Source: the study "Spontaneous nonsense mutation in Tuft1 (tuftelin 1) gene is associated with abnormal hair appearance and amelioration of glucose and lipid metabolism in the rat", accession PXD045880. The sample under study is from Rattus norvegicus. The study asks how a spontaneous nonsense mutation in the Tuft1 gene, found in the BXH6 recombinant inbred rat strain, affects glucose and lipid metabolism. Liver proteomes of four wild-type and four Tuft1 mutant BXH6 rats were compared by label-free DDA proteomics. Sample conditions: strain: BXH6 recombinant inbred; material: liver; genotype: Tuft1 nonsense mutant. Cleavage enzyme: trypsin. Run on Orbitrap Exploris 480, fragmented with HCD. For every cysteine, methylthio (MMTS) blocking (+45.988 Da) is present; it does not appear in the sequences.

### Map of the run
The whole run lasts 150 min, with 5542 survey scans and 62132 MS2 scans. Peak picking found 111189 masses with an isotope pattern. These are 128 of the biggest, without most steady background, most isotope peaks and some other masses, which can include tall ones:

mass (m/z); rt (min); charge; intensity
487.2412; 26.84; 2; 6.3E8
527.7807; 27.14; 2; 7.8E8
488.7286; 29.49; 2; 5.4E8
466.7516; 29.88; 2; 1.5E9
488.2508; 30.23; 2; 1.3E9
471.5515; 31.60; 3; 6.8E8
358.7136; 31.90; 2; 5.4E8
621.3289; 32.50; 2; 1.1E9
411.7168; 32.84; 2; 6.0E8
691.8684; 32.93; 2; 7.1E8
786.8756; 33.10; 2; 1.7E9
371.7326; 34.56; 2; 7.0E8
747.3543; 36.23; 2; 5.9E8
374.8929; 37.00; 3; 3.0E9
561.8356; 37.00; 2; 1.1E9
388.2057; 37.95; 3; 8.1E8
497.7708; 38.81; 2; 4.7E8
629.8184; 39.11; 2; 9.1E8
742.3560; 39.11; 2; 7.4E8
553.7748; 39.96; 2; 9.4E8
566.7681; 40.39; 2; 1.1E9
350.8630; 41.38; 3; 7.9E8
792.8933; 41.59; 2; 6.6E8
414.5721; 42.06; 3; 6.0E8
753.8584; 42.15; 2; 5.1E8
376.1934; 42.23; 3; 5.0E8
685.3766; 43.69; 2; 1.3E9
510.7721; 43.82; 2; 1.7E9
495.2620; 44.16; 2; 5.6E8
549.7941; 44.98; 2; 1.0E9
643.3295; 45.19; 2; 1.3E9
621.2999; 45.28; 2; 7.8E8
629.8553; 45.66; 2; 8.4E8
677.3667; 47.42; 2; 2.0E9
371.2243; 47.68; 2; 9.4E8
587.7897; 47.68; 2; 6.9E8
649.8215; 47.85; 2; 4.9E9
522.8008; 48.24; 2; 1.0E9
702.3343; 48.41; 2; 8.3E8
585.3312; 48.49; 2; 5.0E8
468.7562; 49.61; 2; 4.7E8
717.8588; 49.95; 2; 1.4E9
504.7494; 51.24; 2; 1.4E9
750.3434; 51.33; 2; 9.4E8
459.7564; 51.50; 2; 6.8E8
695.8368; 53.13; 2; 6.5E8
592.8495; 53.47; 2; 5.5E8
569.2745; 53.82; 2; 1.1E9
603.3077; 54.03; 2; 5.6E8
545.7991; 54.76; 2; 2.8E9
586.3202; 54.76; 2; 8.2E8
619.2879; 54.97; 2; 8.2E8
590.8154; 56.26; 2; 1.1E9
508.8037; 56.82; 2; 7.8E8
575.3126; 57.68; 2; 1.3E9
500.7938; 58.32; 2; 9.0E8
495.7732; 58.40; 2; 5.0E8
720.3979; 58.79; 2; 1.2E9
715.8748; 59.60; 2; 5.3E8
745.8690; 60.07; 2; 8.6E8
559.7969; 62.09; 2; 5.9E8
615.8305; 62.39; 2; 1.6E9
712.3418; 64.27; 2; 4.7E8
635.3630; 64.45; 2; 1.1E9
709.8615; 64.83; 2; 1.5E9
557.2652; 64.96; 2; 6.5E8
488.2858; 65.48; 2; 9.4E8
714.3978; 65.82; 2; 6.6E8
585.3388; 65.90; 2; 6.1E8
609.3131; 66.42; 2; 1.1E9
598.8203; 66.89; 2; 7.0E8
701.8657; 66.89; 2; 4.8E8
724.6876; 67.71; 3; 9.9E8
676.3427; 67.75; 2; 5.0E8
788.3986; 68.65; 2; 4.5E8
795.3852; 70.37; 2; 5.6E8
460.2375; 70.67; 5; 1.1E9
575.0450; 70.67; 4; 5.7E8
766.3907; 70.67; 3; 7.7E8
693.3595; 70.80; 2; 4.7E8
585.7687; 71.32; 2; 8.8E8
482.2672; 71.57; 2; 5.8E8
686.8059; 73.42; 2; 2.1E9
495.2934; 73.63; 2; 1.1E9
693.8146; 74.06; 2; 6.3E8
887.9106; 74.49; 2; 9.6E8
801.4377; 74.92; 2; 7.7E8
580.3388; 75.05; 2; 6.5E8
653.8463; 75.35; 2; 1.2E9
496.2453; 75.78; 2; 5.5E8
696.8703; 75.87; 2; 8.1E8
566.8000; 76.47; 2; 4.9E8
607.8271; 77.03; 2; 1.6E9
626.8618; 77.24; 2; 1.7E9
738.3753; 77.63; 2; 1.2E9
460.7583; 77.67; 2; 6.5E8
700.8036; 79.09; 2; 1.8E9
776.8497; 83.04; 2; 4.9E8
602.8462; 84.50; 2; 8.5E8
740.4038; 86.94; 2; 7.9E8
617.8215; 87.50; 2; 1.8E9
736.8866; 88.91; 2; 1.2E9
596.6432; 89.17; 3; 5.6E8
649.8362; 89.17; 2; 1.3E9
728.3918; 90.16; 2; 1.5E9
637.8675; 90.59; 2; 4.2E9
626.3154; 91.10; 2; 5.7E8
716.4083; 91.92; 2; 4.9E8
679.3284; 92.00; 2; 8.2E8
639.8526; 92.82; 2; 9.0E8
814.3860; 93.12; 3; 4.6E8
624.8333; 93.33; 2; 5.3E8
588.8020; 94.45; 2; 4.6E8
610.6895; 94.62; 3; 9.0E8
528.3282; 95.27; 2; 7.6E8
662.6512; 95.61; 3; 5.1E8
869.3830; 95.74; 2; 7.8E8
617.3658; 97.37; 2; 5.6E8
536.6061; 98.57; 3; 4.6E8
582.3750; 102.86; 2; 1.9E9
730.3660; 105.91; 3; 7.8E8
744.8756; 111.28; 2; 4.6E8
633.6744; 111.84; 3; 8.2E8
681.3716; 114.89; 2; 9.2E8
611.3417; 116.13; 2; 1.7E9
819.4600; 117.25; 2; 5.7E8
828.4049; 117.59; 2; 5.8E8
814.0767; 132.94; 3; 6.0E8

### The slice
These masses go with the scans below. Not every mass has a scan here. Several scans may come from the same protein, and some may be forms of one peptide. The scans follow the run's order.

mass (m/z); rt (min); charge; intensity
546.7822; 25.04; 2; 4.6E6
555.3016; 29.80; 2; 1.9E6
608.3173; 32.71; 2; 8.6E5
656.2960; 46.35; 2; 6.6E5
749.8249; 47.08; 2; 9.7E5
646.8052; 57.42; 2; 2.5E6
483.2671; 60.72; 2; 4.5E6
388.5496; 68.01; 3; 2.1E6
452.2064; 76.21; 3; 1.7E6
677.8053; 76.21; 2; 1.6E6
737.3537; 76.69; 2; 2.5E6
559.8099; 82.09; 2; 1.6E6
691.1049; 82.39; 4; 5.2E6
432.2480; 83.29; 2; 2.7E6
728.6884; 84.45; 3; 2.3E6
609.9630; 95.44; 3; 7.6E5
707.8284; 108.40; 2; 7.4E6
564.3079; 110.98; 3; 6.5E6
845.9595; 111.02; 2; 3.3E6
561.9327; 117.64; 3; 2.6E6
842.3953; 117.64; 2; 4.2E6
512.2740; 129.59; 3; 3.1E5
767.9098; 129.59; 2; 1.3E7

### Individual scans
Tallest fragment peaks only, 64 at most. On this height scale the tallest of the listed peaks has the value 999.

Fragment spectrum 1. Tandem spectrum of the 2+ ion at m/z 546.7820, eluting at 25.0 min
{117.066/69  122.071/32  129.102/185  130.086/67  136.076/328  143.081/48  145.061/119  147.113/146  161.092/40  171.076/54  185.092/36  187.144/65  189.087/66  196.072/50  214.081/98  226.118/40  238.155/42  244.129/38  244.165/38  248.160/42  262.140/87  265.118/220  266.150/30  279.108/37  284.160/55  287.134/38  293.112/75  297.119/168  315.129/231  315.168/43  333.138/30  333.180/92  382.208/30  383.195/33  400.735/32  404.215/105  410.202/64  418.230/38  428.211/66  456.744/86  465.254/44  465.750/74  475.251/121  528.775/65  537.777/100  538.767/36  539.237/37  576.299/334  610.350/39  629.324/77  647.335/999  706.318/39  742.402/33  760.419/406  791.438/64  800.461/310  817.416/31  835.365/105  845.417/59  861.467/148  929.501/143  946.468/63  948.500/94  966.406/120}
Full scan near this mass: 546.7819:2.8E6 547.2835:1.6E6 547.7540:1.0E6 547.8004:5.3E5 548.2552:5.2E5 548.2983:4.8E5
Peptide call: GSSTIATAAADK
Estimated confidence: 99%
Could also be: none
What each peak is:
{117.066/69 [a2]  122.071/32 [unknown]  129.102/185 [y1-H2O]  130.086/67 [y1-NH3]  136.076/328 [unknown]  143.081/48 [int. AA]  145.061/119 [b2]  147.113/146 [y1]  161.092/40 [int. ST-CO]  171.076/54 [int. ST-H2O]  185.092/36 [unknown]  187.144/65 [unknown]  189.087/66 [int. ST]  196.072/50 [unknown]  214.081/98 [b3-H2O]  226.118/40 [unknown]  238.155/42 [unknown]  244.129/38 [y2-H2O]  244.165/38 [unknown]  248.160/42 [unknown]  262.140/87 [y2]  265.118/220 [unknown]  266.150/30 [unknown]  279.108/37 [unknown]  284.160/55 [unknown]  287.134/38 [unknown]  293.112/75 [unknown]  297.119/168 [unknown]  315.129/231 [b4-H2O]  315.168/43 [y3-H2O]  333.138/30 [b4]  333.180/92 [y3]  382.208/30 [unknown]  383.195/33 [unknown]  400.735/32 [unknown]  404.215/105 [y4]  410.202/64 [unknown]  418.230/38 [unknown]  428.211/66 [b5-H2O]  456.744/86 [unknown]  465.254/44 [unknown]  465.750/74 [y10-H2O++]  475.251/121 [y5]  528.775/65 [unknown]  537.777/100 [p-H2O++]  538.767/36 [unknown]  539.237/37 [unknown]  576.299/334 [y6]  610.350/39 [unknown]  629.324/77 [y7-H2O]  647.335/999 [y7]  706.318/39 [unknown]  742.402/33 [y8-H2O]  760.419/406 [y8]  791.438/64 [unknown]  800.461/310 [unknown]  817.416/31 [unknown]  835.365/105 [unknown]  845.417/59 [unknown]  861.467/148 [y9]  929.501/143 [unknown]  946.468/63 [unknown]  948.500/94 [y10]  966.406/120 [unknown]}

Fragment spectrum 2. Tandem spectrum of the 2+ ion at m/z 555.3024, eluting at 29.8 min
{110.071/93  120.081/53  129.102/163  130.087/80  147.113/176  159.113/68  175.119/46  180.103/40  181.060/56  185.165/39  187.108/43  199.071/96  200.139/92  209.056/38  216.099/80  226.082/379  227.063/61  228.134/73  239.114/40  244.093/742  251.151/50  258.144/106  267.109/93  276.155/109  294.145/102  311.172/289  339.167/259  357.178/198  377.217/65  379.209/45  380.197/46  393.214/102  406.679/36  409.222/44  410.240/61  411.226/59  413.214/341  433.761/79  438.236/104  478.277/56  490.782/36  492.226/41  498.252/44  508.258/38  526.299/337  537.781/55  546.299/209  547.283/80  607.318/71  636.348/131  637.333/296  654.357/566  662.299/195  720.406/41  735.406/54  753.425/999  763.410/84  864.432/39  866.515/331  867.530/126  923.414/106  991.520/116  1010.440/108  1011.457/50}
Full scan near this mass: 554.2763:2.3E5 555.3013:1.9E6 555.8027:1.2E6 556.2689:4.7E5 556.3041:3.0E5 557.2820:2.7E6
Peptide call: ENIVQLHEK
Estimated confidence: 99%
Could also be: none
What each peak is:
{110.071/93 [imm(H)]  120.081/53 [unknown]  129.102/163 [y1-H2O]  130.087/80 [y1-NH3]  147.113/176 [y1]  159.113/68 [unknown]  175.119/46 [unknown]  180.103/40 [unknown]  181.060/56 [unknown]  185.165/39 [unknown]  187.108/43 [unknown]  199.071/96 [unknown]  200.139/92 [int. NI-CO]  209.056/38 [unknown]  216.099/80 [a2]  226.082/379 [b2-H2O]  227.063/61 [b2-NH3]  228.134/73 [int. NI]  239.114/40 [int. HE-CO]  244.093/742 [b2]  251.151/50 [int. LH]  258.144/106 [y2-H2O]  267.109/93 [int. HE]  276.155/109 [y2]  294.145/102 [unknown]  311.172/289 [unknown]  339.167/259 [b3-H2O]  357.178/198 [b3]  377.217/65 [y6++]  379.209/45 [int. QLH]  380.197/46 [unknown]  393.214/102 [unknown]  406.679/36 [unknown]  409.222/44 [unknown]  410.240/61 [unknown]  411.226/59 [unknown]  413.214/341 [y3]  433.761/79 [y7++]  438.236/104 [b4-H2O]  478.277/56 [int. VQLH]  490.782/36 [y8++]  492.226/41 [unknown]  498.252/44 [unknown]  508.258/38 [unknown]  526.299/337 [y4]  537.781/55 [unknown]  546.299/209 [p-H2O++]  547.283/80 [unknown]  607.318/71 [unknown]  636.348/131 [y5-H2O]  637.333/296 [y5-NH3]  654.357/566 [y5]  662.299/195 [unknown]  720.406/41 [unknown]  735.406/54 [unknown]  753.425/999 [y6]  763.410/84 [unknown]  864.432/39 [unknown]  866.515/331 [y7]  867.530/126 [unknown]  923.414/106 [unknown]  991.520/116 [unknown]  1010.440/108 [unknown]  1011.457/50 [unknown]}

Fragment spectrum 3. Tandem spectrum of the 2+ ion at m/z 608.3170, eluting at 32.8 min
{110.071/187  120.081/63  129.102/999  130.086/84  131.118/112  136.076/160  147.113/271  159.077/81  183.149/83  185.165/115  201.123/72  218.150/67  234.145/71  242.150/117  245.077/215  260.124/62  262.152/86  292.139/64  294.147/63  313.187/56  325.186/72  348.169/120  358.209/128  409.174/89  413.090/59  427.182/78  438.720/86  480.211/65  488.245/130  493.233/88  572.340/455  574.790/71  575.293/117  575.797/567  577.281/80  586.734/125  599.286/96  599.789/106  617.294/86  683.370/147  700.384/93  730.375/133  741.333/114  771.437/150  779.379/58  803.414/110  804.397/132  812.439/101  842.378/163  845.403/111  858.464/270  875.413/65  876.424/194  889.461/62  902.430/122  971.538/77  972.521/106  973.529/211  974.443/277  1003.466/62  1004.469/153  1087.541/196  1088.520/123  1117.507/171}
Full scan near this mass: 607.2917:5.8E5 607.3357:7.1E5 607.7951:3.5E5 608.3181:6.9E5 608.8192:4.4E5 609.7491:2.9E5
Peptide call: KLEDLEPESR
Estimated confidence: 90%
Could also be: EDLSAQPVQTK 5%
What each peak is (top candidate):
{110.071/187 [unknown]  120.081/63 [unknown]  129.102/999 [unknown]  130.086/84 [unknown]  131.118/112 [unknown]  136.076/160 [unknown]  147.113/271 [unknown]  159.077/81 [unknown]  183.149/83 [unknown]  185.165/115 [unknown]  201.123/72 [unknown]  218.150/67 [unknown]  234.145/71 [unknown]  242.150/117 [unknown]  245.077/215 [unknown]  260.124/62 [unknown]  262.152/86 [y2]  292.139/64 [unknown]  294.147/63 [unknown]  313.187/56 [unknown]  325.186/72 [unknown]  348.169/120 [unknown]  358.209/128 [unknown]  409.174/89 [unknown]  413.090/59 [unknown]  427.182/78 [unknown]  438.720/86 [unknown]  480.211/65 [unknown]  488.245/130 [y4]  493.233/88 [unknown]  572.340/455 [unknown]  574.790/71 [unknown]  575.293/117 [unknown]  575.797/567 [unknown]  577.281/80 [unknown]  586.734/125 [unknown]  599.286/96 [y5-H2O]  599.789/106 [unknown]  617.294/86 [y5]  683.370/147 [unknown]  700.384/93 [unknown]  730.375/133 [y6]  741.333/114 [unknown]  771.437/150 [unknown]  779.379/58 [unknown]  803.414/110 [unknown]  804.397/132 [unknown]  812.439/101 [unknown]  842.378/163 [unknown]  845.403/111 [y7]  858.464/270 [unknown]  875.413/65 [unknown]  876.424/194 [unknown]  889.461/62 [unknown]  902.430/122 [unknown]  971.538/77 [unknown]  972.521/106 [unknown]  973.529/211 [unknown]  974.443/277 [y8]  1003.466/62 [unknown]  1004.469/153 [unknown]  1087.541/196 [y9]  1088.520/123 [unknown]  1117.507/171 [unknown]}

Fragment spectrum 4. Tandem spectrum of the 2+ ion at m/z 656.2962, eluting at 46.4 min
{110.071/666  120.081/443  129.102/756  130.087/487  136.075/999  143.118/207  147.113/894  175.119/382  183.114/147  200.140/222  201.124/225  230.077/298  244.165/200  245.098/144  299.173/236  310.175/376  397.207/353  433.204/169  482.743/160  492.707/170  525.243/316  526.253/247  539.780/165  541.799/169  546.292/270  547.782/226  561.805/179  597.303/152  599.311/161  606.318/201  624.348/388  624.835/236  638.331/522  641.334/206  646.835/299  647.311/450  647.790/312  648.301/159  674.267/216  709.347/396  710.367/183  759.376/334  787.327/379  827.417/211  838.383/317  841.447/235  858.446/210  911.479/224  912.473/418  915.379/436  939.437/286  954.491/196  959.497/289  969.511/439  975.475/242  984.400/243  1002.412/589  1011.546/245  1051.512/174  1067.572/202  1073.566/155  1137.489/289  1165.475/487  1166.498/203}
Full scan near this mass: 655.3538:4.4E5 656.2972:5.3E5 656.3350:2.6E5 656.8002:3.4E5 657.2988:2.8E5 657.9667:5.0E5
Peptide call: (-17.03)-QRQEICQSYK
Estimated confidence: 99%
Could also be: none
What each peak is:
{110.071/666 [unknown]  120.081/443 [unknown]  129.102/756 [y1-H2O]  130.087/487 [y1-NH3]  136.075/999 [imm(Y)]  143.118/207 [unknown]  147.113/894 [y1]  175.119/382 [unknown]  183.114/147 [unknown]  200.140/222 [unknown]  201.124/225 [unknown]  230.077/298 [unknown]  244.165/200 [unknown]  245.098/144 [unknown]  299.173/236 [unknown]  310.175/376 [y2]  397.207/353 [y3]  433.204/169 [unknown]  482.743/160 [unknown]  492.707/170 [b8-H2O++]  525.243/316 [b4]  526.253/247 [unknown]  539.780/165 [unknown]  541.799/169 [unknown]  546.292/270 [unknown]  547.782/226 [unknown]  561.805/179 [unknown]  597.303/152 [unknown]  599.311/161 [unknown]  606.318/201 [unknown]  624.348/388 [unknown]  624.835/236 [unknown]  638.331/522 [b5]  641.334/206 [unknown]  646.835/299 [unknown]  647.311/450 [unknown]  647.790/312 [unknown]  648.301/159 [unknown]  674.267/216 [y5]  709.347/396 [unknown]  710.367/183 [unknown]  759.376/334 [unknown]  787.327/379 [b6]  827.417/211 [unknown]  838.383/317 [unknown]  841.447/235 [unknown]  858.446/210 [unknown]  911.479/224 [unknown]  912.473/418 [unknown]  915.379/436 [b7]  939.437/286 [unknown]  954.491/196 [unknown]  959.497/289 [unknown]  969.511/439 [unknown]  975.475/242 [unknown]  984.400/243 [b8-H2O]  1002.412/589 [b8]  1011.546/245 [unknown]  1051.512/174 [unknown]  1067.572/202 [unknown]  1073.566/155 [unknown]  1137.489/289 [unknown]  1165.475/487 [b9]  1166.498/203 [unknown]}

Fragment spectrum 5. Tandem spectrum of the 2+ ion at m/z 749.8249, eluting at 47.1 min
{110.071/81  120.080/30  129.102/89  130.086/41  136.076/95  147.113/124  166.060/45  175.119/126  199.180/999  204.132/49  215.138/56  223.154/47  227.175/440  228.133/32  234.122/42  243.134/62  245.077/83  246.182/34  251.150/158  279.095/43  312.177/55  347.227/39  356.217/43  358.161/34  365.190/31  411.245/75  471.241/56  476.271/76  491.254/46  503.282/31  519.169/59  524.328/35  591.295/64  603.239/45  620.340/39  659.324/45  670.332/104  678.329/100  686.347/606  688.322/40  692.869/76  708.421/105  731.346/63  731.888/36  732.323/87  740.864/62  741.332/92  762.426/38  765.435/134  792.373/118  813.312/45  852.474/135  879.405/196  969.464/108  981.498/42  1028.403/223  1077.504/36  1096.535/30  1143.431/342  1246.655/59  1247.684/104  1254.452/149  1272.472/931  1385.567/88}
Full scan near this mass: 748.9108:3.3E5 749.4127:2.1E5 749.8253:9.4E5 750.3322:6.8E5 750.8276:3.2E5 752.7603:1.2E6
Peptide call: IIEDCSNSDETVK
Estimated confidence: 99%
Could also be: none
What each peak is:
{110.071/81 [unknown]  120.080/30 [unknown]  129.102/89 [y1-H2O]  130.086/41 [y1-NH3]  136.076/95 [unknown]  147.113/124 [y1]  166.060/45 [unknown]  175.119/126 [unknown]  199.180/999 [a2]  204.132/49 [unknown]  215.138/56 [int. IE-CO]  223.154/47 [unknown]  227.175/440 [b2]  228.133/32 [unknown]  234.122/42 [unknown]  243.134/62 [int. IE]  245.077/83 [int. ED]  246.182/34 [y2]  251.150/158 [unknown]  279.095/43 [unknown]  312.177/55 [unknown]  347.227/39 [y3]  356.217/43 [b3]  358.161/34 [int. IED]  365.190/31 [unknown]  411.245/75 [unknown]  471.241/56 [b4]  476.271/76 [y4]  491.254/46 [unknown]  503.282/31 [unknown]  519.169/59 [unknown]  524.328/35 [unknown]  591.295/64 [y5]  603.239/45 [unknown]  620.340/39 [unknown]  659.324/45 [unknown]  670.332/104 [unknown]  678.329/100 [y6]  686.347/606 [unknown]  688.322/40 [unknown]  692.869/76 [unknown]  708.421/105 [unknown]  731.346/63 [unknown]  731.888/36 [unknown]  732.323/87 [unknown]  740.864/62 [unknown]  741.332/92 [unknown]  762.426/38 [unknown]  765.435/134 [unknown]  792.373/118 [y7]  813.312/45 [unknown]  852.474/135 [unknown]  879.405/196 [y8]  969.464/108 [unknown]  981.498/42 [unknown]  1028.403/223 [y9]  1077.504/36 [unknown]  1096.535/30 [unknown]  1143.431/342 [y10]  1246.655/59 [unknown]  1247.684/104 [unknown]  1254.452/149 [y11-H2O]  1272.472/931 [y11]  1385.567/88 [y12]}

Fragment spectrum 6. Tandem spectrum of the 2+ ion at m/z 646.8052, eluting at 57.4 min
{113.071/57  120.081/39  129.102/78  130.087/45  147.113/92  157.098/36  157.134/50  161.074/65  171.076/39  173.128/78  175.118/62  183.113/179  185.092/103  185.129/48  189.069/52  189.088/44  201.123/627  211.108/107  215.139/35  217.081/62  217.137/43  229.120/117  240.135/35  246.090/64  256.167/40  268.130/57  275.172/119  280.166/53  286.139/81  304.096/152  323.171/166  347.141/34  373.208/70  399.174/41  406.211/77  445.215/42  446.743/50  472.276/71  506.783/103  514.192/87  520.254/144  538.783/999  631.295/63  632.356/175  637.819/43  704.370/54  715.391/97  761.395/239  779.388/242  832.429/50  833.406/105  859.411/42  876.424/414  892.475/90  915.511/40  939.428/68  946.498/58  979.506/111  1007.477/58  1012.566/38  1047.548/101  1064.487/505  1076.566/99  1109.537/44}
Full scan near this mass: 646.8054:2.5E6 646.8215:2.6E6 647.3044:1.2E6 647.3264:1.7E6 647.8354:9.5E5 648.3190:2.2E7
Peptide call: EVGMDLQNMGAK
Estimated confidence: 99%
Could also be: none
What each peak is:
{113.071/57 [unknown]  120.081/39 [unknown]  129.102/78 [y1-H2O]  130.087/45 [y1-NH3]  147.113/92 [y1]  157.098/36 [int. VG]  157.134/50 [unknown]  161.074/65 [int. GM-CO]  171.076/39 [unknown]  173.128/78 [unknown]  175.118/62 [unknown]  183.113/179 [unknown]  185.092/103 [unknown]  185.129/48 [unknown]  189.069/52 [int. GM]  189.088/44 [unknown]  201.123/627 [a2]  211.108/107 [b2-H2O]  215.139/35 [unknown]  217.081/62 [unknown]  217.137/43 [unknown]  229.120/117 [b2]  240.135/35 [unknown]  246.090/64 [int. NM]  256.167/40 [unknown]  268.130/57 [b3-H2O]  275.172/119 [y3]  280.166/53 [unknown]  286.139/81 [b3]  304.096/152 [int. GMD]  323.171/166 [unknown]  347.141/34 [unknown]  373.208/70 [unknown]  399.174/41 [b4-H2O]  406.211/77 [y4]  445.215/42 [unknown]  446.743/50 [unknown]  472.276/71 [unknown]  506.783/103 [unknown]  514.192/87 [b5-H2O]  520.254/144 [y5]  538.783/999 [unknown]  631.295/63 [unknown]  632.356/175 [unknown]  637.819/43 [unknown]  704.370/54 [unknown]  715.391/97 [unknown]  761.395/239 [y7]  779.388/242 [unknown]  832.429/50 [unknown]  833.406/105 [unknown]  859.411/42 [unknown]  876.424/414 [y8]  892.475/90 [unknown]  915.511/40 [unknown]  939.428/68 [unknown]  946.498/58 [unknown]  979.506/111 [unknown]  1007.477/58 [unknown]  1012.566/38 [unknown]  1047.548/101 [unknown]  1064.487/505 [y10]  1076.566/99 [unknown]  1109.537/44 [unknown]}

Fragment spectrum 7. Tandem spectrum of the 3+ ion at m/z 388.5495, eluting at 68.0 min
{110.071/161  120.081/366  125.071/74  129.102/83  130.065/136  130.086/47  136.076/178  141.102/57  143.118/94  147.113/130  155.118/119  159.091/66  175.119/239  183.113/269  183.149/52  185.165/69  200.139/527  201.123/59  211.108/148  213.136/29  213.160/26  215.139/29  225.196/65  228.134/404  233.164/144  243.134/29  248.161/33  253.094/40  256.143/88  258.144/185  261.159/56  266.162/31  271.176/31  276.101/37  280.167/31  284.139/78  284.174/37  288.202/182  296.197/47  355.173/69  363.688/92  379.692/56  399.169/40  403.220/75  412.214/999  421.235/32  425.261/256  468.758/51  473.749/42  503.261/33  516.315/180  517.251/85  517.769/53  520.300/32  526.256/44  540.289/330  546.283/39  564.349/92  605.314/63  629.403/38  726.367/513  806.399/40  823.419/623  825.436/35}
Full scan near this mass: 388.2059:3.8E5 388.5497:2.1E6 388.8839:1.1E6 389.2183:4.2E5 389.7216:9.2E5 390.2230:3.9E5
Peptide call: LNIPWDHIR
Estimated confidence: 99%
Could also be: none
What each peak is:
{110.071/161 [imm(H)]  120.081/366 [unknown]  125.071/74 [unknown]  129.102/83 [unknown]  130.065/136 [unknown]  130.086/47 [unknown]  136.076/178 [unknown]  141.102/57 [unknown]  143.118/94 [unknown]  147.113/130 [unknown]  155.118/119 [unknown]  159.091/66 [imm(W)]  175.119/239 [y1]  183.113/269 [unknown]  183.149/52 [unknown]  185.165/69 [unknown]  200.139/527 [a2]  201.123/59 [unknown]  211.108/148 [b2-NH3]  213.136/29 [y3++]  213.160/26 [unknown]  215.139/29 [unknown]  225.196/65 [unknown]  228.134/404 [b2]  233.164/144 [unknown]  243.134/29 [unknown]  248.161/33 [unknown]  253.094/40 [int. DH]  256.143/88 [int. PW-CO]  258.144/185 [unknown]  261.159/56 [unknown]  266.162/31 [unknown]  271.176/31 [y2-NH3]  276.101/37 [unknown]  280.167/31 [unknown]  284.139/78 [int. PW]  284.174/37 [unknown]  288.202/182 [y2]  296.197/47 [unknown]  355.173/69 [y5-NH3++]  363.688/92 [y5++]  379.692/56 [unknown]  399.169/40 [int. PWD]  403.220/75 [unknown]  412.214/999 [y6++]  421.235/32 [unknown]  425.261/256 [y3]  468.758/51 [y7++]  473.749/42 [unknown]  503.261/33 [unknown]  516.315/180 [unknown]  517.251/85 [unknown]  517.769/53 [unknown]  520.300/32 [unknown]  526.256/44 [unknown]  540.289/330 [y4]  546.283/39 [unknown]  564.349/92 [unknown]  605.314/63 [unknown]  629.403/38 [unknown]  726.367/513 [y5]  806.399/40 [y6-NH3]  823.419/623 [y6]  825.436/35 [unknown]}

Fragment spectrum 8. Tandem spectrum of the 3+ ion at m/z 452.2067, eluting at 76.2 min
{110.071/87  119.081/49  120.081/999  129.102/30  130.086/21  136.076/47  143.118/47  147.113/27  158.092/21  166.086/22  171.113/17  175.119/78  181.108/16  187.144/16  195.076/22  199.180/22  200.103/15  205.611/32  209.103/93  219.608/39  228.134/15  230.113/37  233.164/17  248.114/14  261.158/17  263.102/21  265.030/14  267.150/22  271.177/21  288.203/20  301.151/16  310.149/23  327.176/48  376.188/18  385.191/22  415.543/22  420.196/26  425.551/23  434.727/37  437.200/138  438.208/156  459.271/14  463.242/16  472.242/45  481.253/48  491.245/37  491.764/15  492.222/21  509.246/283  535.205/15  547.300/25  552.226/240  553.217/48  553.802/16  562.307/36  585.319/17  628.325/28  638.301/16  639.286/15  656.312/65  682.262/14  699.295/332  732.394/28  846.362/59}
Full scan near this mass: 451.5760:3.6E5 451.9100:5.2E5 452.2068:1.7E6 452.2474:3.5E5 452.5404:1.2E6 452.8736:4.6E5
Peptide call: HATQAFFDCLR
Estimated confidence: 99%
Could also be: none
What each peak is:
{110.071/87 [imm(H)]  119.081/49 [unknown]  120.081/999 [imm(F)]  129.102/30 [unknown]  130.086/21 [unknown]  136.076/47 [unknown]  143.118/47 [unknown]  147.113/27 [unknown]  158.092/21 [y1-NH3]  166.086/22 [unknown]  171.113/17 [unknown]  175.119/78 [y1]  181.108/16 [a2]  187.144/16 [unknown]  195.076/22 [unknown]  199.180/22 [unknown]  200.103/15 [int. QA]  205.611/32 [unknown]  209.103/93 [b2]  219.608/39 [b4++]  228.134/15 [unknown]  230.113/37 [int. TQ]  233.164/17 [unknown]  248.114/14 [unknown]  261.158/17 [unknown]  263.102/21 [int. FD]  265.030/14 [int. DC]  267.150/22 [unknown]  271.177/21 [y2-NH3]  288.203/20 [y2]  301.151/16 [int. ATQ]  310.149/23 [b3]  327.176/48 [unknown]  376.188/18 [unknown]  385.191/22 [unknown]  415.543/22 [unknown]  420.196/26 [b4-H2O]  425.551/23 [unknown]  434.727/37 [unknown]  437.200/138 [y3]  438.208/156 [b4]  459.271/14 [unknown]  463.242/16 [unknown]  472.242/45 [unknown]  481.253/48 [a5]  491.245/37 [unknown]  491.764/15 [unknown]  492.222/21 [b5-NH3]  509.246/283 [b5]  535.205/15 [y4-NH3]  547.300/25 [unknown]  552.226/240 [y4]  553.217/48 [unknown]  553.802/16 [unknown]  562.307/36 [unknown]  585.319/17 [unknown]  628.325/28 [unknown]  638.301/16 [b6-H2O]  639.286/15 [b6-NH3]  656.312/65 [b6]  682.262/14 [y5-NH3]  699.295/332 [y5]  732.394/28 [unknown]  846.362/59 [y6]}

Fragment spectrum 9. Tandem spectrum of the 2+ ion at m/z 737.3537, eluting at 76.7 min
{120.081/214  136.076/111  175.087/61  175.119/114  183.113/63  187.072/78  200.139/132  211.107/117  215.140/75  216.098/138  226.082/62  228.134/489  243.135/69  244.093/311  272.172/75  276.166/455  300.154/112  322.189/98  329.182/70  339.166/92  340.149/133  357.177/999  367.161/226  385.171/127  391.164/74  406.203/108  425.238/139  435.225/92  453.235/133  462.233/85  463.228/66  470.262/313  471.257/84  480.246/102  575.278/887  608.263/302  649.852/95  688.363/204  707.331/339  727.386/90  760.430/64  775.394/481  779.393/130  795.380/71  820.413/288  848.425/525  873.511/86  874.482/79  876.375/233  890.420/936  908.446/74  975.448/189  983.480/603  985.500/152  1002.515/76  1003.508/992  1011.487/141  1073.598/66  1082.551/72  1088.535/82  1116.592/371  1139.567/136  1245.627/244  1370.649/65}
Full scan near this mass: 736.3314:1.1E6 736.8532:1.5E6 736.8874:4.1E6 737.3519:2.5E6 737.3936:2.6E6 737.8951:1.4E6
Peptide call: GEFGVYLVSDGSSR isolated at M+1
Estimated confidence: 90%
Could also be: none
What each peak is:
{120.081/214 [imm(F)]  136.076/111 [imm(Y)]  175.087/61 [unknown]  175.119/114 [y1]  183.113/63 [unknown]  187.072/78 [b2]  200.139/132 [unknown]  211.107/117 [unknown]  215.140/75 [unknown]  216.098/138 [unknown]  226.082/62 [unknown]  228.134/489 [unknown]  243.135/69 [unknown]  244.093/311 [unknown]  272.172/75 [unknown]  276.166/455 [unknown]  300.154/112 [unknown]  322.189/98 [unknown]  329.182/70 [unknown]  339.166/92 [unknown]  340.149/133 [unknown]  357.177/999 [unknown]  367.161/226 [unknown]  385.171/127 [unknown]  391.164/74 [b4]  406.203/108 [y4]  425.238/139 [unknown]  435.225/92 [unknown]  453.235/133 [unknown]  462.233/85 [unknown]  463.228/66 [unknown]  470.262/313 [unknown]  471.257/84 [unknown]  480.246/102 [unknown]  575.278/887 [unknown]  608.263/302 [y6]  649.852/95 [unknown]  688.363/204 [unknown]  707.331/339 [y7]  727.386/90 [unknown]  760.430/64 [unknown]  775.394/481 [unknown]  779.393/130 [unknown]  795.380/71 [unknown]  820.413/288 [y8]  848.425/525 [unknown]  873.511/86 [unknown]  874.482/79 [unknown]  876.375/233 [unknown]  890.420/936 [unknown]  908.446/74 [unknown]  975.448/189 [unknown]  983.480/603 [y9]  985.500/152 [unknown]  1002.515/76 [unknown]  1003.508/992 [unknown]  1011.487/141 [unknown]  1073.598/66 [unknown]  1082.551/72 [y10]  1088.535/82 [unknown]  1116.592/371 [unknown]  1139.567/136 [y11]  1245.627/244 [unknown]  1370.649/65 [unknown]}

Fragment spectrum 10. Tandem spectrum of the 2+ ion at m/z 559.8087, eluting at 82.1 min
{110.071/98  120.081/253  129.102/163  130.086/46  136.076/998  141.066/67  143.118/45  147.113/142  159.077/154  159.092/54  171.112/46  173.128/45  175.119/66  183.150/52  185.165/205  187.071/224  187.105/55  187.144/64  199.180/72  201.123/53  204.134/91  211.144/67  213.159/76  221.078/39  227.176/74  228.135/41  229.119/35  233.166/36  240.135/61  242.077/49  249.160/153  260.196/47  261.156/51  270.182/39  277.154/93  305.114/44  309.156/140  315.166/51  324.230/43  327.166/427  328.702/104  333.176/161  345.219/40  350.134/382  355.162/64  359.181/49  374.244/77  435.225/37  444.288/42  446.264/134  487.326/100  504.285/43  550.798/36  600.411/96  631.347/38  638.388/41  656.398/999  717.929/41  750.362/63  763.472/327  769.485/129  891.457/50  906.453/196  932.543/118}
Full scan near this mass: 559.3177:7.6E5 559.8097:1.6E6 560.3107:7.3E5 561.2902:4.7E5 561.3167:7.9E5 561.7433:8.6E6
Peptide call: VIGVCQLVNK
Estimated confidence: 90%
Could also be: none
What each peak is:
{110.071/98 [unknown]  120.081/253 [unknown]  129.102/163 [y1-H2O]  130.086/46 [y1-NH3]  136.076/998 [unknown]  141.066/67 [unknown]  143.118/45 [unknown]  147.113/142 [y1]  159.077/154 [unknown]  159.092/54 [unknown]  171.112/46 [unknown]  173.128/45 [unknown]  175.119/66 [unknown]  183.150/52 [unknown]  185.165/205 [a2]  187.071/224 [unknown]  187.105/55 [unknown]  187.144/64 [unknown]  199.180/72 [unknown]  201.123/53 [unknown]  204.134/91 [unknown]  211.144/67 [unknown]  213.159/76 [b2]  221.078/39 [unknown]  227.176/74 [unknown]  228.135/41 [unknown]  229.119/35 [unknown]  233.166/36 [unknown]  240.135/61 [unknown]  242.077/49 [unknown]  249.160/153 [unknown]  260.196/47 [unknown]  261.156/51 [y2]  270.182/39 [b3]  277.154/93 [unknown]  305.114/44 [unknown]  309.156/140 [unknown]  315.166/51 [unknown]  324.230/43 [unknown]  327.166/427 [unknown]  328.702/104 [unknown]  333.176/161 [unknown]  345.219/40 [unknown]  350.134/382 [unknown]  355.162/64 [unknown]  359.181/49 [unknown]  374.244/77 [unknown]  435.225/37 [unknown]  444.288/42 [unknown]  446.264/134 [unknown]  487.326/100 [unknown]  504.285/43 [unknown]  550.798/36 [p-H2O++]  600.411/96 [unknown]  631.347/38 [unknown]  638.388/41 [unknown]  656.398/999 [unknown]  717.929/41 [unknown]  750.362/63 [y6]  763.472/327 [unknown]  769.485/129 [unknown]  891.457/50 [unknown]  906.453/196 [y8]  932.543/118 [unknown]}

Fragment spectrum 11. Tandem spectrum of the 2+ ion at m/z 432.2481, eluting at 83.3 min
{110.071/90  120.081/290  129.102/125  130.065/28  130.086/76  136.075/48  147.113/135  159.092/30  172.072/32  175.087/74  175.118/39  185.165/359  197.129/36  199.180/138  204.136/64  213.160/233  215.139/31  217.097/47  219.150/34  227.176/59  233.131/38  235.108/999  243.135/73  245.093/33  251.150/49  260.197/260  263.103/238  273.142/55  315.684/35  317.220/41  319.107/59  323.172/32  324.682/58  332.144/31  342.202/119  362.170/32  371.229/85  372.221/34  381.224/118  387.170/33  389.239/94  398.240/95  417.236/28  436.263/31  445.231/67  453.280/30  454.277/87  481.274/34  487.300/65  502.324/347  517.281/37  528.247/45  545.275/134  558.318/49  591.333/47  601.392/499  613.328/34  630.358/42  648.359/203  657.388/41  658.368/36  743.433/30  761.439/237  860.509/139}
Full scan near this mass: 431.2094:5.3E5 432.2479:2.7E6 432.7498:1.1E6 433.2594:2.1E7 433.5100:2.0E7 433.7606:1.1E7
Peptide call: DFVLELK
Estimated confidence: 99%
Could also be: none
What each peak is:
{110.071/90 [unknown]  120.081/290 [imm(F)]  129.102/125 [y1-H2O]  130.065/28 [unknown]  130.086/76 [y1-NH3]  136.075/48 [unknown]  147.113/135 [y1]  159.092/30 [unknown]  172.072/32 [unknown]  175.087/74 [unknown]  175.118/39 [unknown]  185.165/359 [int. VL-CO]  197.129/36 [unknown]  199.180/138 [unknown]  204.136/64 [unknown]  213.160/233 [int. VL]  215.139/31 [int. LE-CO]  217.097/47 [unknown]  219.150/34 [unknown]  227.176/59 [unknown]  233.131/38 [unknown]  235.108/999 [a2]  243.135/73 [int. LE]  245.093/33 [b2-H2O]  251.150/49 [unknown]  260.197/260 [y2]  263.103/238 [b2]  273.142/55 [unknown]  315.684/35 [unknown]  317.220/41 [unknown]  319.107/59 [unknown]  323.172/32 [unknown]  324.682/58 [unknown]  332.144/31 [unknown]  342.202/119 [int. VLE]  362.170/32 [b3]  371.229/85 [y3-H2O]  372.221/34 [unknown]  381.224/118 [unknown]  387.170/33 [unknown]  389.239/94 [y3]  398.240/95 [unknown]  417.236/28 [unknown]  436.263/31 [unknown]  445.231/67 [unknown]  453.280/30 [unknown]  454.277/87 [unknown]  481.274/34 [unknown]  487.300/65 [unknown]  502.324/347 [y4]  517.281/37 [unknown]  528.247/45 [unknown]  545.275/134 [unknown]  558.318/49 [unknown]  591.333/47 [unknown]  601.392/499 [y5]  613.328/34 [unknown]  630.358/42 [unknown]  648.359/203 [unknown]  657.388/41 [unknown]  658.368/36 [unknown]  743.433/30 [unknown]  761.439/237 [unknown]  860.509/139 [unknown]}

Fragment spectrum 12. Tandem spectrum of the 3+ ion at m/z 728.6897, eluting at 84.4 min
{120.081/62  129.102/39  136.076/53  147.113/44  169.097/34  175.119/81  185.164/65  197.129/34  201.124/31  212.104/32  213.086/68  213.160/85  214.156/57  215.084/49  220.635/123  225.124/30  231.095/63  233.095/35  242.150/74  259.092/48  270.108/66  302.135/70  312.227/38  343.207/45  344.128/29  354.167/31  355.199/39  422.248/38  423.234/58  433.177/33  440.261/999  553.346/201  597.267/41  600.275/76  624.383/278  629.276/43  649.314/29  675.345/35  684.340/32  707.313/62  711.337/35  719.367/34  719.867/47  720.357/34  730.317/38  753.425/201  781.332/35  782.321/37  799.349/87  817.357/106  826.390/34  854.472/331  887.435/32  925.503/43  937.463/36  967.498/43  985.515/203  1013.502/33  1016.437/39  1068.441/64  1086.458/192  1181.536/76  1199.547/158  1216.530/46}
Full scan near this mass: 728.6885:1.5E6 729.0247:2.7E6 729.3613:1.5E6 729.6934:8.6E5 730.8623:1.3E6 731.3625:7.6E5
Peptide call: QLEEETSPDGIMTEALPPAR
Estimated confidence: 99%
Could also be: none
What each peak is:
{120.081/62 [unknown]  129.102/39 [unknown]  136.076/53 [unknown]  147.113/44 [unknown]  169.097/34 [int. PA]  175.119/81 [y1]  185.164/65 [unknown]  197.129/34 [unknown]  201.124/31 [unknown]  212.104/32 [unknown]  213.086/68 [int. PD]  213.160/85 [unknown]  214.156/57 [a2]  215.084/49 [int. MT-H2O]  220.635/123 [y4++]  225.124/30 [b2-NH3]  231.095/63 [int. ET]  233.095/35 [int. MT]  242.150/74 [b2]  259.092/48 [int. EE]  270.108/66 [int. PDG]  302.135/70 [int. TEA]  312.227/38 [unknown]  343.207/45 [y3]  344.128/29 [unknown]  354.167/31 [b3-NH3]  355.199/39 [unknown]  422.248/38 [y4-H2O]  423.234/58 [y4-NH3]  433.177/33 [int. MTEA]  440.261/999 [y4]  553.346/201 [y5]  597.267/41 [unknown]  600.275/76 [unknown]  624.383/278 [y6]  629.276/43 [b5]  649.314/29 [unknown]  675.345/35 [y13-H2O++]  684.340/32 [unknown]  707.313/62 [unknown]  711.337/35 [unknown]  719.367/34 [unknown]  719.867/47 [unknown]  720.357/34 [unknown]  730.317/38 [unknown]  753.425/201 [y7]  781.332/35 [unknown]  782.321/37 [unknown]  799.349/87 [b7-H2O]  817.357/106 [b7]  826.390/34 [unknown]  854.472/331 [y8]  887.435/32 [unknown]  925.503/43 [unknown]  937.463/36 [unknown]  967.498/43 [y9-H2O]  985.515/203 [y9]  1013.502/33 [unknown]  1016.437/39 [unknown]  1068.441/64 [b10-H2O]  1086.458/192 [b10]  1181.536/76 [b11-H2O]  1199.547/158 [b11]  1216.530/46 [unknown]}

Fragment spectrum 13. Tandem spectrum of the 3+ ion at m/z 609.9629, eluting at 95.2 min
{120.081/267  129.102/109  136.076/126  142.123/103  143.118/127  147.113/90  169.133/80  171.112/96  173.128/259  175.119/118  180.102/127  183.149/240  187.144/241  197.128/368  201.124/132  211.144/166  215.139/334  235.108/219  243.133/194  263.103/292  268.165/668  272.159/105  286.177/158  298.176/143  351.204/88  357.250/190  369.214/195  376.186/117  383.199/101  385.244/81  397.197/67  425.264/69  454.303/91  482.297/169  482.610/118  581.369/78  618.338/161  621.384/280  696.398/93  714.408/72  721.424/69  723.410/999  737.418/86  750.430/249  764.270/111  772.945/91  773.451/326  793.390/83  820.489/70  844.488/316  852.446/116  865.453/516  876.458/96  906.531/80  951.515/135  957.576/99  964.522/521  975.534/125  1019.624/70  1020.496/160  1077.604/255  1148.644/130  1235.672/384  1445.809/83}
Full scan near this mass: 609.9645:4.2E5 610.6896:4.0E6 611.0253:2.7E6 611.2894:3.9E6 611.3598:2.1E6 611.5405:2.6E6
Peptide call: LM(+15.99)CPQEIVDYIADKK
Estimated confidence: 90%
Could also be: none
What each peak is:
{120.081/267 [unknown]  129.102/109 [y1-H2O]  136.076/126 [imm(Y)]  142.123/103 [unknown]  143.118/127 [unknown]  147.113/90 [y1]  169.133/80 [unknown]  171.112/96 [unknown]  173.128/259 [unknown]  175.119/118 [unknown]  180.102/127 [unknown]  183.149/240 [unknown]  187.144/241 [unknown]  197.128/368 [b2-CH4SO]  201.124/132 [unknown]  211.144/166 [unknown]  215.139/334 [unknown]  235.108/219 [unknown]  243.133/194 [unknown]  263.103/292 [unknown]  268.165/668 [unknown]  272.159/105 [unknown]  286.177/158 [unknown]  298.176/143 [unknown]  351.204/88 [unknown]  357.250/190 [unknown]  369.214/195 [y6++]  376.186/117 [unknown]  383.199/101 [unknown]  385.244/81 [unknown]  397.197/67 [unknown]  425.264/69 [unknown]  454.303/91 [unknown]  482.297/169 [unknown]  482.610/118 [unknown]  581.369/78 [unknown]  618.338/161 [unknown]  621.384/280 [unknown]  696.398/93 [unknown]  714.408/72 [unknown]  721.424/69 [unknown]  723.410/999 [unknown]  737.418/86 [y6]  750.430/249 [unknown]  764.270/111 [b6]  772.945/91 [unknown]  773.451/326 [unknown]  793.390/83 [unknown]  820.489/70 [unknown]  844.488/316 [unknown]  852.446/116 [y7]  865.453/516 [unknown]  876.458/96 [unknown]  906.531/80 [unknown]  951.515/135 [y8]  957.576/99 [unknown]  964.522/521 [unknown]  975.534/125 [unknown]  1019.624/70 [unknown]  1020.496/160 [unknown]  1077.604/255 [unknown]  1148.644/130 [unknown]  1235.672/384 [unknown]  1445.809/83 [unknown]}
Looks chimeric with: LTAVPLSALVDEPVHIR/3 at m/z 610.69, with 175.12 (y1), 215.14 (b2), 286.18 (b3), 385.24 (b4), 425.26 (y3), 482.30 (b5), 621.38 (y5), 750.43 (y6), 865.45 (y7), 964.52 (y8), 1077.60 (y9), 1148.64 (y10), 1235.67 (y11), 1445.81 (y13)

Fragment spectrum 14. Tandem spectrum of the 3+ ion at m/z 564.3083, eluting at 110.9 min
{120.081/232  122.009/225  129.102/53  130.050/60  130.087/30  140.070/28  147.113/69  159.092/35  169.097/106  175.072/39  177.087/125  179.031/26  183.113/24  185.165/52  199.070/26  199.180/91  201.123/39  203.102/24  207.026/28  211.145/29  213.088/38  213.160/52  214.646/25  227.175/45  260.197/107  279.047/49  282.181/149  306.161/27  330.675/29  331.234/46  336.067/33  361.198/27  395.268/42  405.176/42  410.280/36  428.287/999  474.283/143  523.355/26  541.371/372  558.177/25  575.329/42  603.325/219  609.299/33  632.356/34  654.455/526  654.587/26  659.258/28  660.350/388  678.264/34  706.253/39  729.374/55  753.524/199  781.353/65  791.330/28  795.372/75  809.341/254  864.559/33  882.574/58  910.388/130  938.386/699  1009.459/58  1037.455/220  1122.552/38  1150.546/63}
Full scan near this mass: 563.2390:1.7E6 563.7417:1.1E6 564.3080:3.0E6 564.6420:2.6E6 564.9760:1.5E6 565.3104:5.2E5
Peptide call: RFGLEGCEVLIPALK
Estimated confidence: 99%
Could also be: none
What each peak is:
{120.081/232 [imm(F)]  122.009/225 [unknown]  129.102/53 [y1-H2O]  130.050/60 [unknown]  130.087/30 [y1-NH3]  140.070/28 [unknown]  147.113/69 [y1]  159.092/35 [unknown]  169.097/106 [int. PA]  175.072/39 [unknown]  177.087/125 [unknown]  179.031/26 [int. GC-CO]  183.113/24 [unknown]  185.165/52 [int. VL-CO]  199.070/26 [unknown]  199.180/91 [int. LI-CO]  201.123/39 [unknown]  203.102/24 [unknown]  207.026/28 [int. GC]  211.145/29 [int. IP]  213.088/38 [unknown]  213.160/52 [int. VL]  214.646/25 [y4++]  227.175/45 [int. LI]  260.197/107 [y2]  279.047/49 [int. CE]  282.181/149 [int. IPA]  306.161/27 [unknown]  330.675/29 [b6++]  331.234/46 [y3]  336.067/33 [int. EGC]  361.198/27 [b3]  395.268/42 [int. LIPA]  405.176/42 [b7++]  410.280/36 [unknown]  428.287/999 [y4]  474.283/143 [b4]  523.355/26 [unknown]  541.371/372 [y5]  558.177/25 [unknown]  575.329/42 [a5]  603.325/219 [b5]  609.299/33 [unknown]  632.356/34 [a6]  654.455/526 [y6]  654.587/26 [unknown]  659.258/28 [unknown]  660.350/388 [b6]  678.264/34 [unknown]  706.253/39 [unknown]  729.374/55 [unknown]  753.524/199 [y7]  781.353/65 [a7]  791.330/28 [b7-H2O]  795.372/75 [unknown]  809.341/254 [b7]  864.559/33 [y8-H2O]  882.574/58 [y8]  910.388/130 [a8]  938.386/699 [b8]  1009.459/58 [a9]  1037.455/220 [b9]  1122.552/38 [unknown]  1150.546/63 [b10]}

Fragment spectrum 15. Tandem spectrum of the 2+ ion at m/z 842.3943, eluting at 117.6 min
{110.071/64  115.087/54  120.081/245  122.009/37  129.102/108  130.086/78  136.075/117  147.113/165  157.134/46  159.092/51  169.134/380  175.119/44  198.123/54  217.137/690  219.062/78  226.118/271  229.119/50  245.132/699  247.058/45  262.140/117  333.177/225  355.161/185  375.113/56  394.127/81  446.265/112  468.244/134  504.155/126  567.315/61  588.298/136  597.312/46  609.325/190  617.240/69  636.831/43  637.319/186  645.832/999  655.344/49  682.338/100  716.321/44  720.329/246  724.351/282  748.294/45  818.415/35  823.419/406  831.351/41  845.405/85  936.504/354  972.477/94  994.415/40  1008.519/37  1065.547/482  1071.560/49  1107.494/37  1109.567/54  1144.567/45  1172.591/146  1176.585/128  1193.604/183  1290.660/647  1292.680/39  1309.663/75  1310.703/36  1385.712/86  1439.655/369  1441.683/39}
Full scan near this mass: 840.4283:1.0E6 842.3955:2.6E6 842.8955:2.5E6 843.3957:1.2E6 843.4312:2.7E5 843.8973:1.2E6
Peptide call: LMCPQEIVDYIADK
Estimated confidence: 99%
Could also be: none
What each peak is:
{110.071/64 [unknown]  115.087/54 [unknown]  120.081/245 [unknown]  122.009/37 [unknown]  129.102/108 [y1-H2O]  130.086/78 [y1-NH3]  136.075/117 [imm(Y)]  147.113/165 [y1]  157.134/46 [unknown]  159.092/51 [unknown]  169.134/380 [unknown]  175.119/44 [unknown]  198.123/54 [int. PQ-CO]  217.137/690 [a2]  219.062/78 [int. CP-CO]  226.118/271 [int. PQ]  229.119/50 [unknown]  245.132/699 [b2]  247.058/45 [int. CP]  262.140/117 [y2]  333.177/225 [y3]  355.161/185 [int. PQE]  375.113/56 [int. CPQ]  394.127/81 [b3]  446.265/112 [y4]  468.244/134 [int. PQEI]  504.155/126 [int. CPQE]  567.315/61 [int. PQEIV]  588.298/136 [y10-H2O++]  597.312/46 [y10++]  609.325/190 [y5]  617.240/69 [unknown]  636.831/43 [y11-H2O++]  637.319/186 [y11-NH3++]  645.832/999 [y11++]  655.344/49 [unknown]  682.338/100 [int. PQEIVD]  716.321/44 [unknown]  720.329/246 [y12++]  724.351/282 [y6]  748.294/45 [unknown]  818.415/35 [unknown]  823.419/406 [y7]  831.351/41 [unknown]  845.405/85 [unknown]  936.504/354 [y8]  972.477/94 [unknown]  994.415/40 [unknown]  1008.519/37 [unknown]  1065.547/482 [y9]  1071.560/49 [unknown]  1107.494/37 [unknown]  1109.567/54 [unknown]  1144.567/45 [unknown]  1172.591/146 [unknown]  1176.585/128 [y10-NH3]  1193.604/183 [y10]  1290.660/647 [y11]  1292.680/39 [unknown]  1309.663/75 [unknown]  1310.703/36 [unknown]  1385.712/86 [unknown]  1439.655/369 [y12]  1441.683/39 [unknown]}

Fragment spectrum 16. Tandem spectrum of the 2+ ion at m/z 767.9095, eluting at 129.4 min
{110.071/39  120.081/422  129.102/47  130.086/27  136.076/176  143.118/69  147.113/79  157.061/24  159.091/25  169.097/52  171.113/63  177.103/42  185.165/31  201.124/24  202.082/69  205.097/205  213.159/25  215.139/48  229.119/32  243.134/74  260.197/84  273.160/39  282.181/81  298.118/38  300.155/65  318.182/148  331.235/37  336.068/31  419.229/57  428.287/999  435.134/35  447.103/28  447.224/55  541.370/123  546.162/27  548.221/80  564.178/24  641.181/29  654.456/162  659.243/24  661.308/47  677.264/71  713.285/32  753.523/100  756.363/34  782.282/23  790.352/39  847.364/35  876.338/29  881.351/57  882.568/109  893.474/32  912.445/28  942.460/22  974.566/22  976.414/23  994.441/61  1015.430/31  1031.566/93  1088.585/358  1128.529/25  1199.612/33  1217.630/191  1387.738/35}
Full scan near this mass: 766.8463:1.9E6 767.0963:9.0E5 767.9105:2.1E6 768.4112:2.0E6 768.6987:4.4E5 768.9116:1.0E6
Against scan 14, the neutral mass is about 156.10 Da lighter. Recurring here: scan 14's y1, y2, y3, y4, y5, y6, y7 and y8. Moved by the same mass: that scan's b3 to 205.10 (b2 here), b4 to 318.18 (b3 here), b5 to 447.22 (b4 here), b8 to 782.28 (b7 here), b9 to 881.35 (b8 here).
Peptide call: FGLEGCEVLIPALK
Estimated confidence: 99%
Could also be: none
What each peak is:
{110.071/39 [unknown]  120.081/422 [imm(F)]  129.102/47 [y1-H2O]  130.086/27 [y1-NH3]  136.076/176 [unknown]  143.118/69 [int. GL-CO]  147.113/79 [y1]  157.061/24 [unknown]  159.091/25 [unknown]  169.097/52 [int. PA]  171.113/63 [int. GL]  177.103/42 [a2]  185.165/31 [int. VL-CO]  201.124/24 [int. EV-CO]  202.082/69 [unknown]  205.097/205 [b2]  213.159/25 [int. VL]  215.139/48 [int. LE-CO]  229.119/32 [int. EV]  243.134/74 [int. LE]  260.197/84 [y2]  273.160/39 [unknown]  282.181/81 [int. IPA]  298.118/38 [unknown]  300.155/65 [int. GLE]  318.182/148 [b3]  331.235/37 [y3]  336.068/31 [int. EGC]  419.229/57 [a4]  428.287/999 [y4]  435.134/35 [int. GCEV]  447.103/28 [unknown]  447.224/55 [b4]  541.370/123 [y5]  546.162/27 [unknown]  548.221/80 [unknown]  564.178/24 [unknown]  641.181/29 [unknown]  654.456/162 [y6]  659.243/24 [unknown]  661.308/47 [unknown]  677.264/71 [unknown]  713.285/32 [unknown]  753.523/100 [y7]  756.363/34 [unknown]  782.282/23 [b7]  790.352/39 [unknown]  847.364/35 [unknown]  876.338/29 [unknown]  881.351/57 [b8]  882.568/109 [y8]  893.474/32 [unknown]  912.445/28 [unknown]  942.460/22 [unknown]  974.566/22 [unknown]  976.414/23 [unknown]  994.441/61 [b9]  1015.430/31 [unknown]  1031.566/93 [y9]  1088.585/358 [y10]  1128.529/25 [unknown]  1199.612/33 [y11-H2O]  1217.630/191 [y11]  1387.738/35 [y13]}

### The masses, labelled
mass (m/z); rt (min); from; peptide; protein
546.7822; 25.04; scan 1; GSSTIATAAADK; Cse1l
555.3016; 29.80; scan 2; ENIVQLHEK; Gbp7
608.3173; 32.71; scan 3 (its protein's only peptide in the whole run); KLEDLEPESR; Mrpl54 (rests on one peptide)
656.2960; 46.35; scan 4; (-17.03)-QRQEICQSYK; Anxa6
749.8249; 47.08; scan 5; IIEDCSNSDETVK; Usp9x
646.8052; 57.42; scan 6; EVGMDLQNMGAK; Adhfe1
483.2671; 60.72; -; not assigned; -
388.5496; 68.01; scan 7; LNIPWDHIR; Aasdhppt
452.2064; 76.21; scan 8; HATQAFFDCLR; Dhrs7b
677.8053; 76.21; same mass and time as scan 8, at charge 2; HATQAFFDCLR; Dhrs7b
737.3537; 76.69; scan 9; GEFGVYLVSDGSSR isolated at M+1; -
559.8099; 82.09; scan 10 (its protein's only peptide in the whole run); VIGVCQLVNK; Pde5a (rests on one peptide)
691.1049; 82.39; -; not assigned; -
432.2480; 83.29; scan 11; DFVLELK; Gbp7
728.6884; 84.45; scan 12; QLEEETSPDGIMTEALPPAR; Ndufb9
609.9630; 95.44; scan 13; LM(+15.99)CPQEIVDYIADKK; Ndufab1
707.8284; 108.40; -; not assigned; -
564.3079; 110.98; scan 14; RFGLEGCEVLIPALK; Ogdh
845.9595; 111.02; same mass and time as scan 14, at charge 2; RFGLEGCEVLIPALK; Ogdh
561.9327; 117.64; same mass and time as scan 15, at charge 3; LMCPQEIVDYIADK; Ndufab1
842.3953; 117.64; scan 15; LMCPQEIVDYIADK; Ndufab1
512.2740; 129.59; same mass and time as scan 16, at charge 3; FGLEGCEVLIPALK; Ogdh
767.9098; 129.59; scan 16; FGLEGCEVLIPALK; Ogdh

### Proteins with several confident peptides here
- Scans 2 and 11: 2 peptides of RCG28487 (Gbp7, A6HW64). These scans cover residues 182-188 and 525-533 of its 627 residues.
- Scans 13 and 15: 2 peptides of Acyl carrier protein (Ndufab1, A6I8V9). These scans cover residues 138-152 of its 156 residues.
- Scans 14 and 16: 2 peptides of 2-oxoglutarate dehydrogenase complex component E1 (Ogdh, Q5XI78). These scans cover residues 277-291 of its 1023 residues.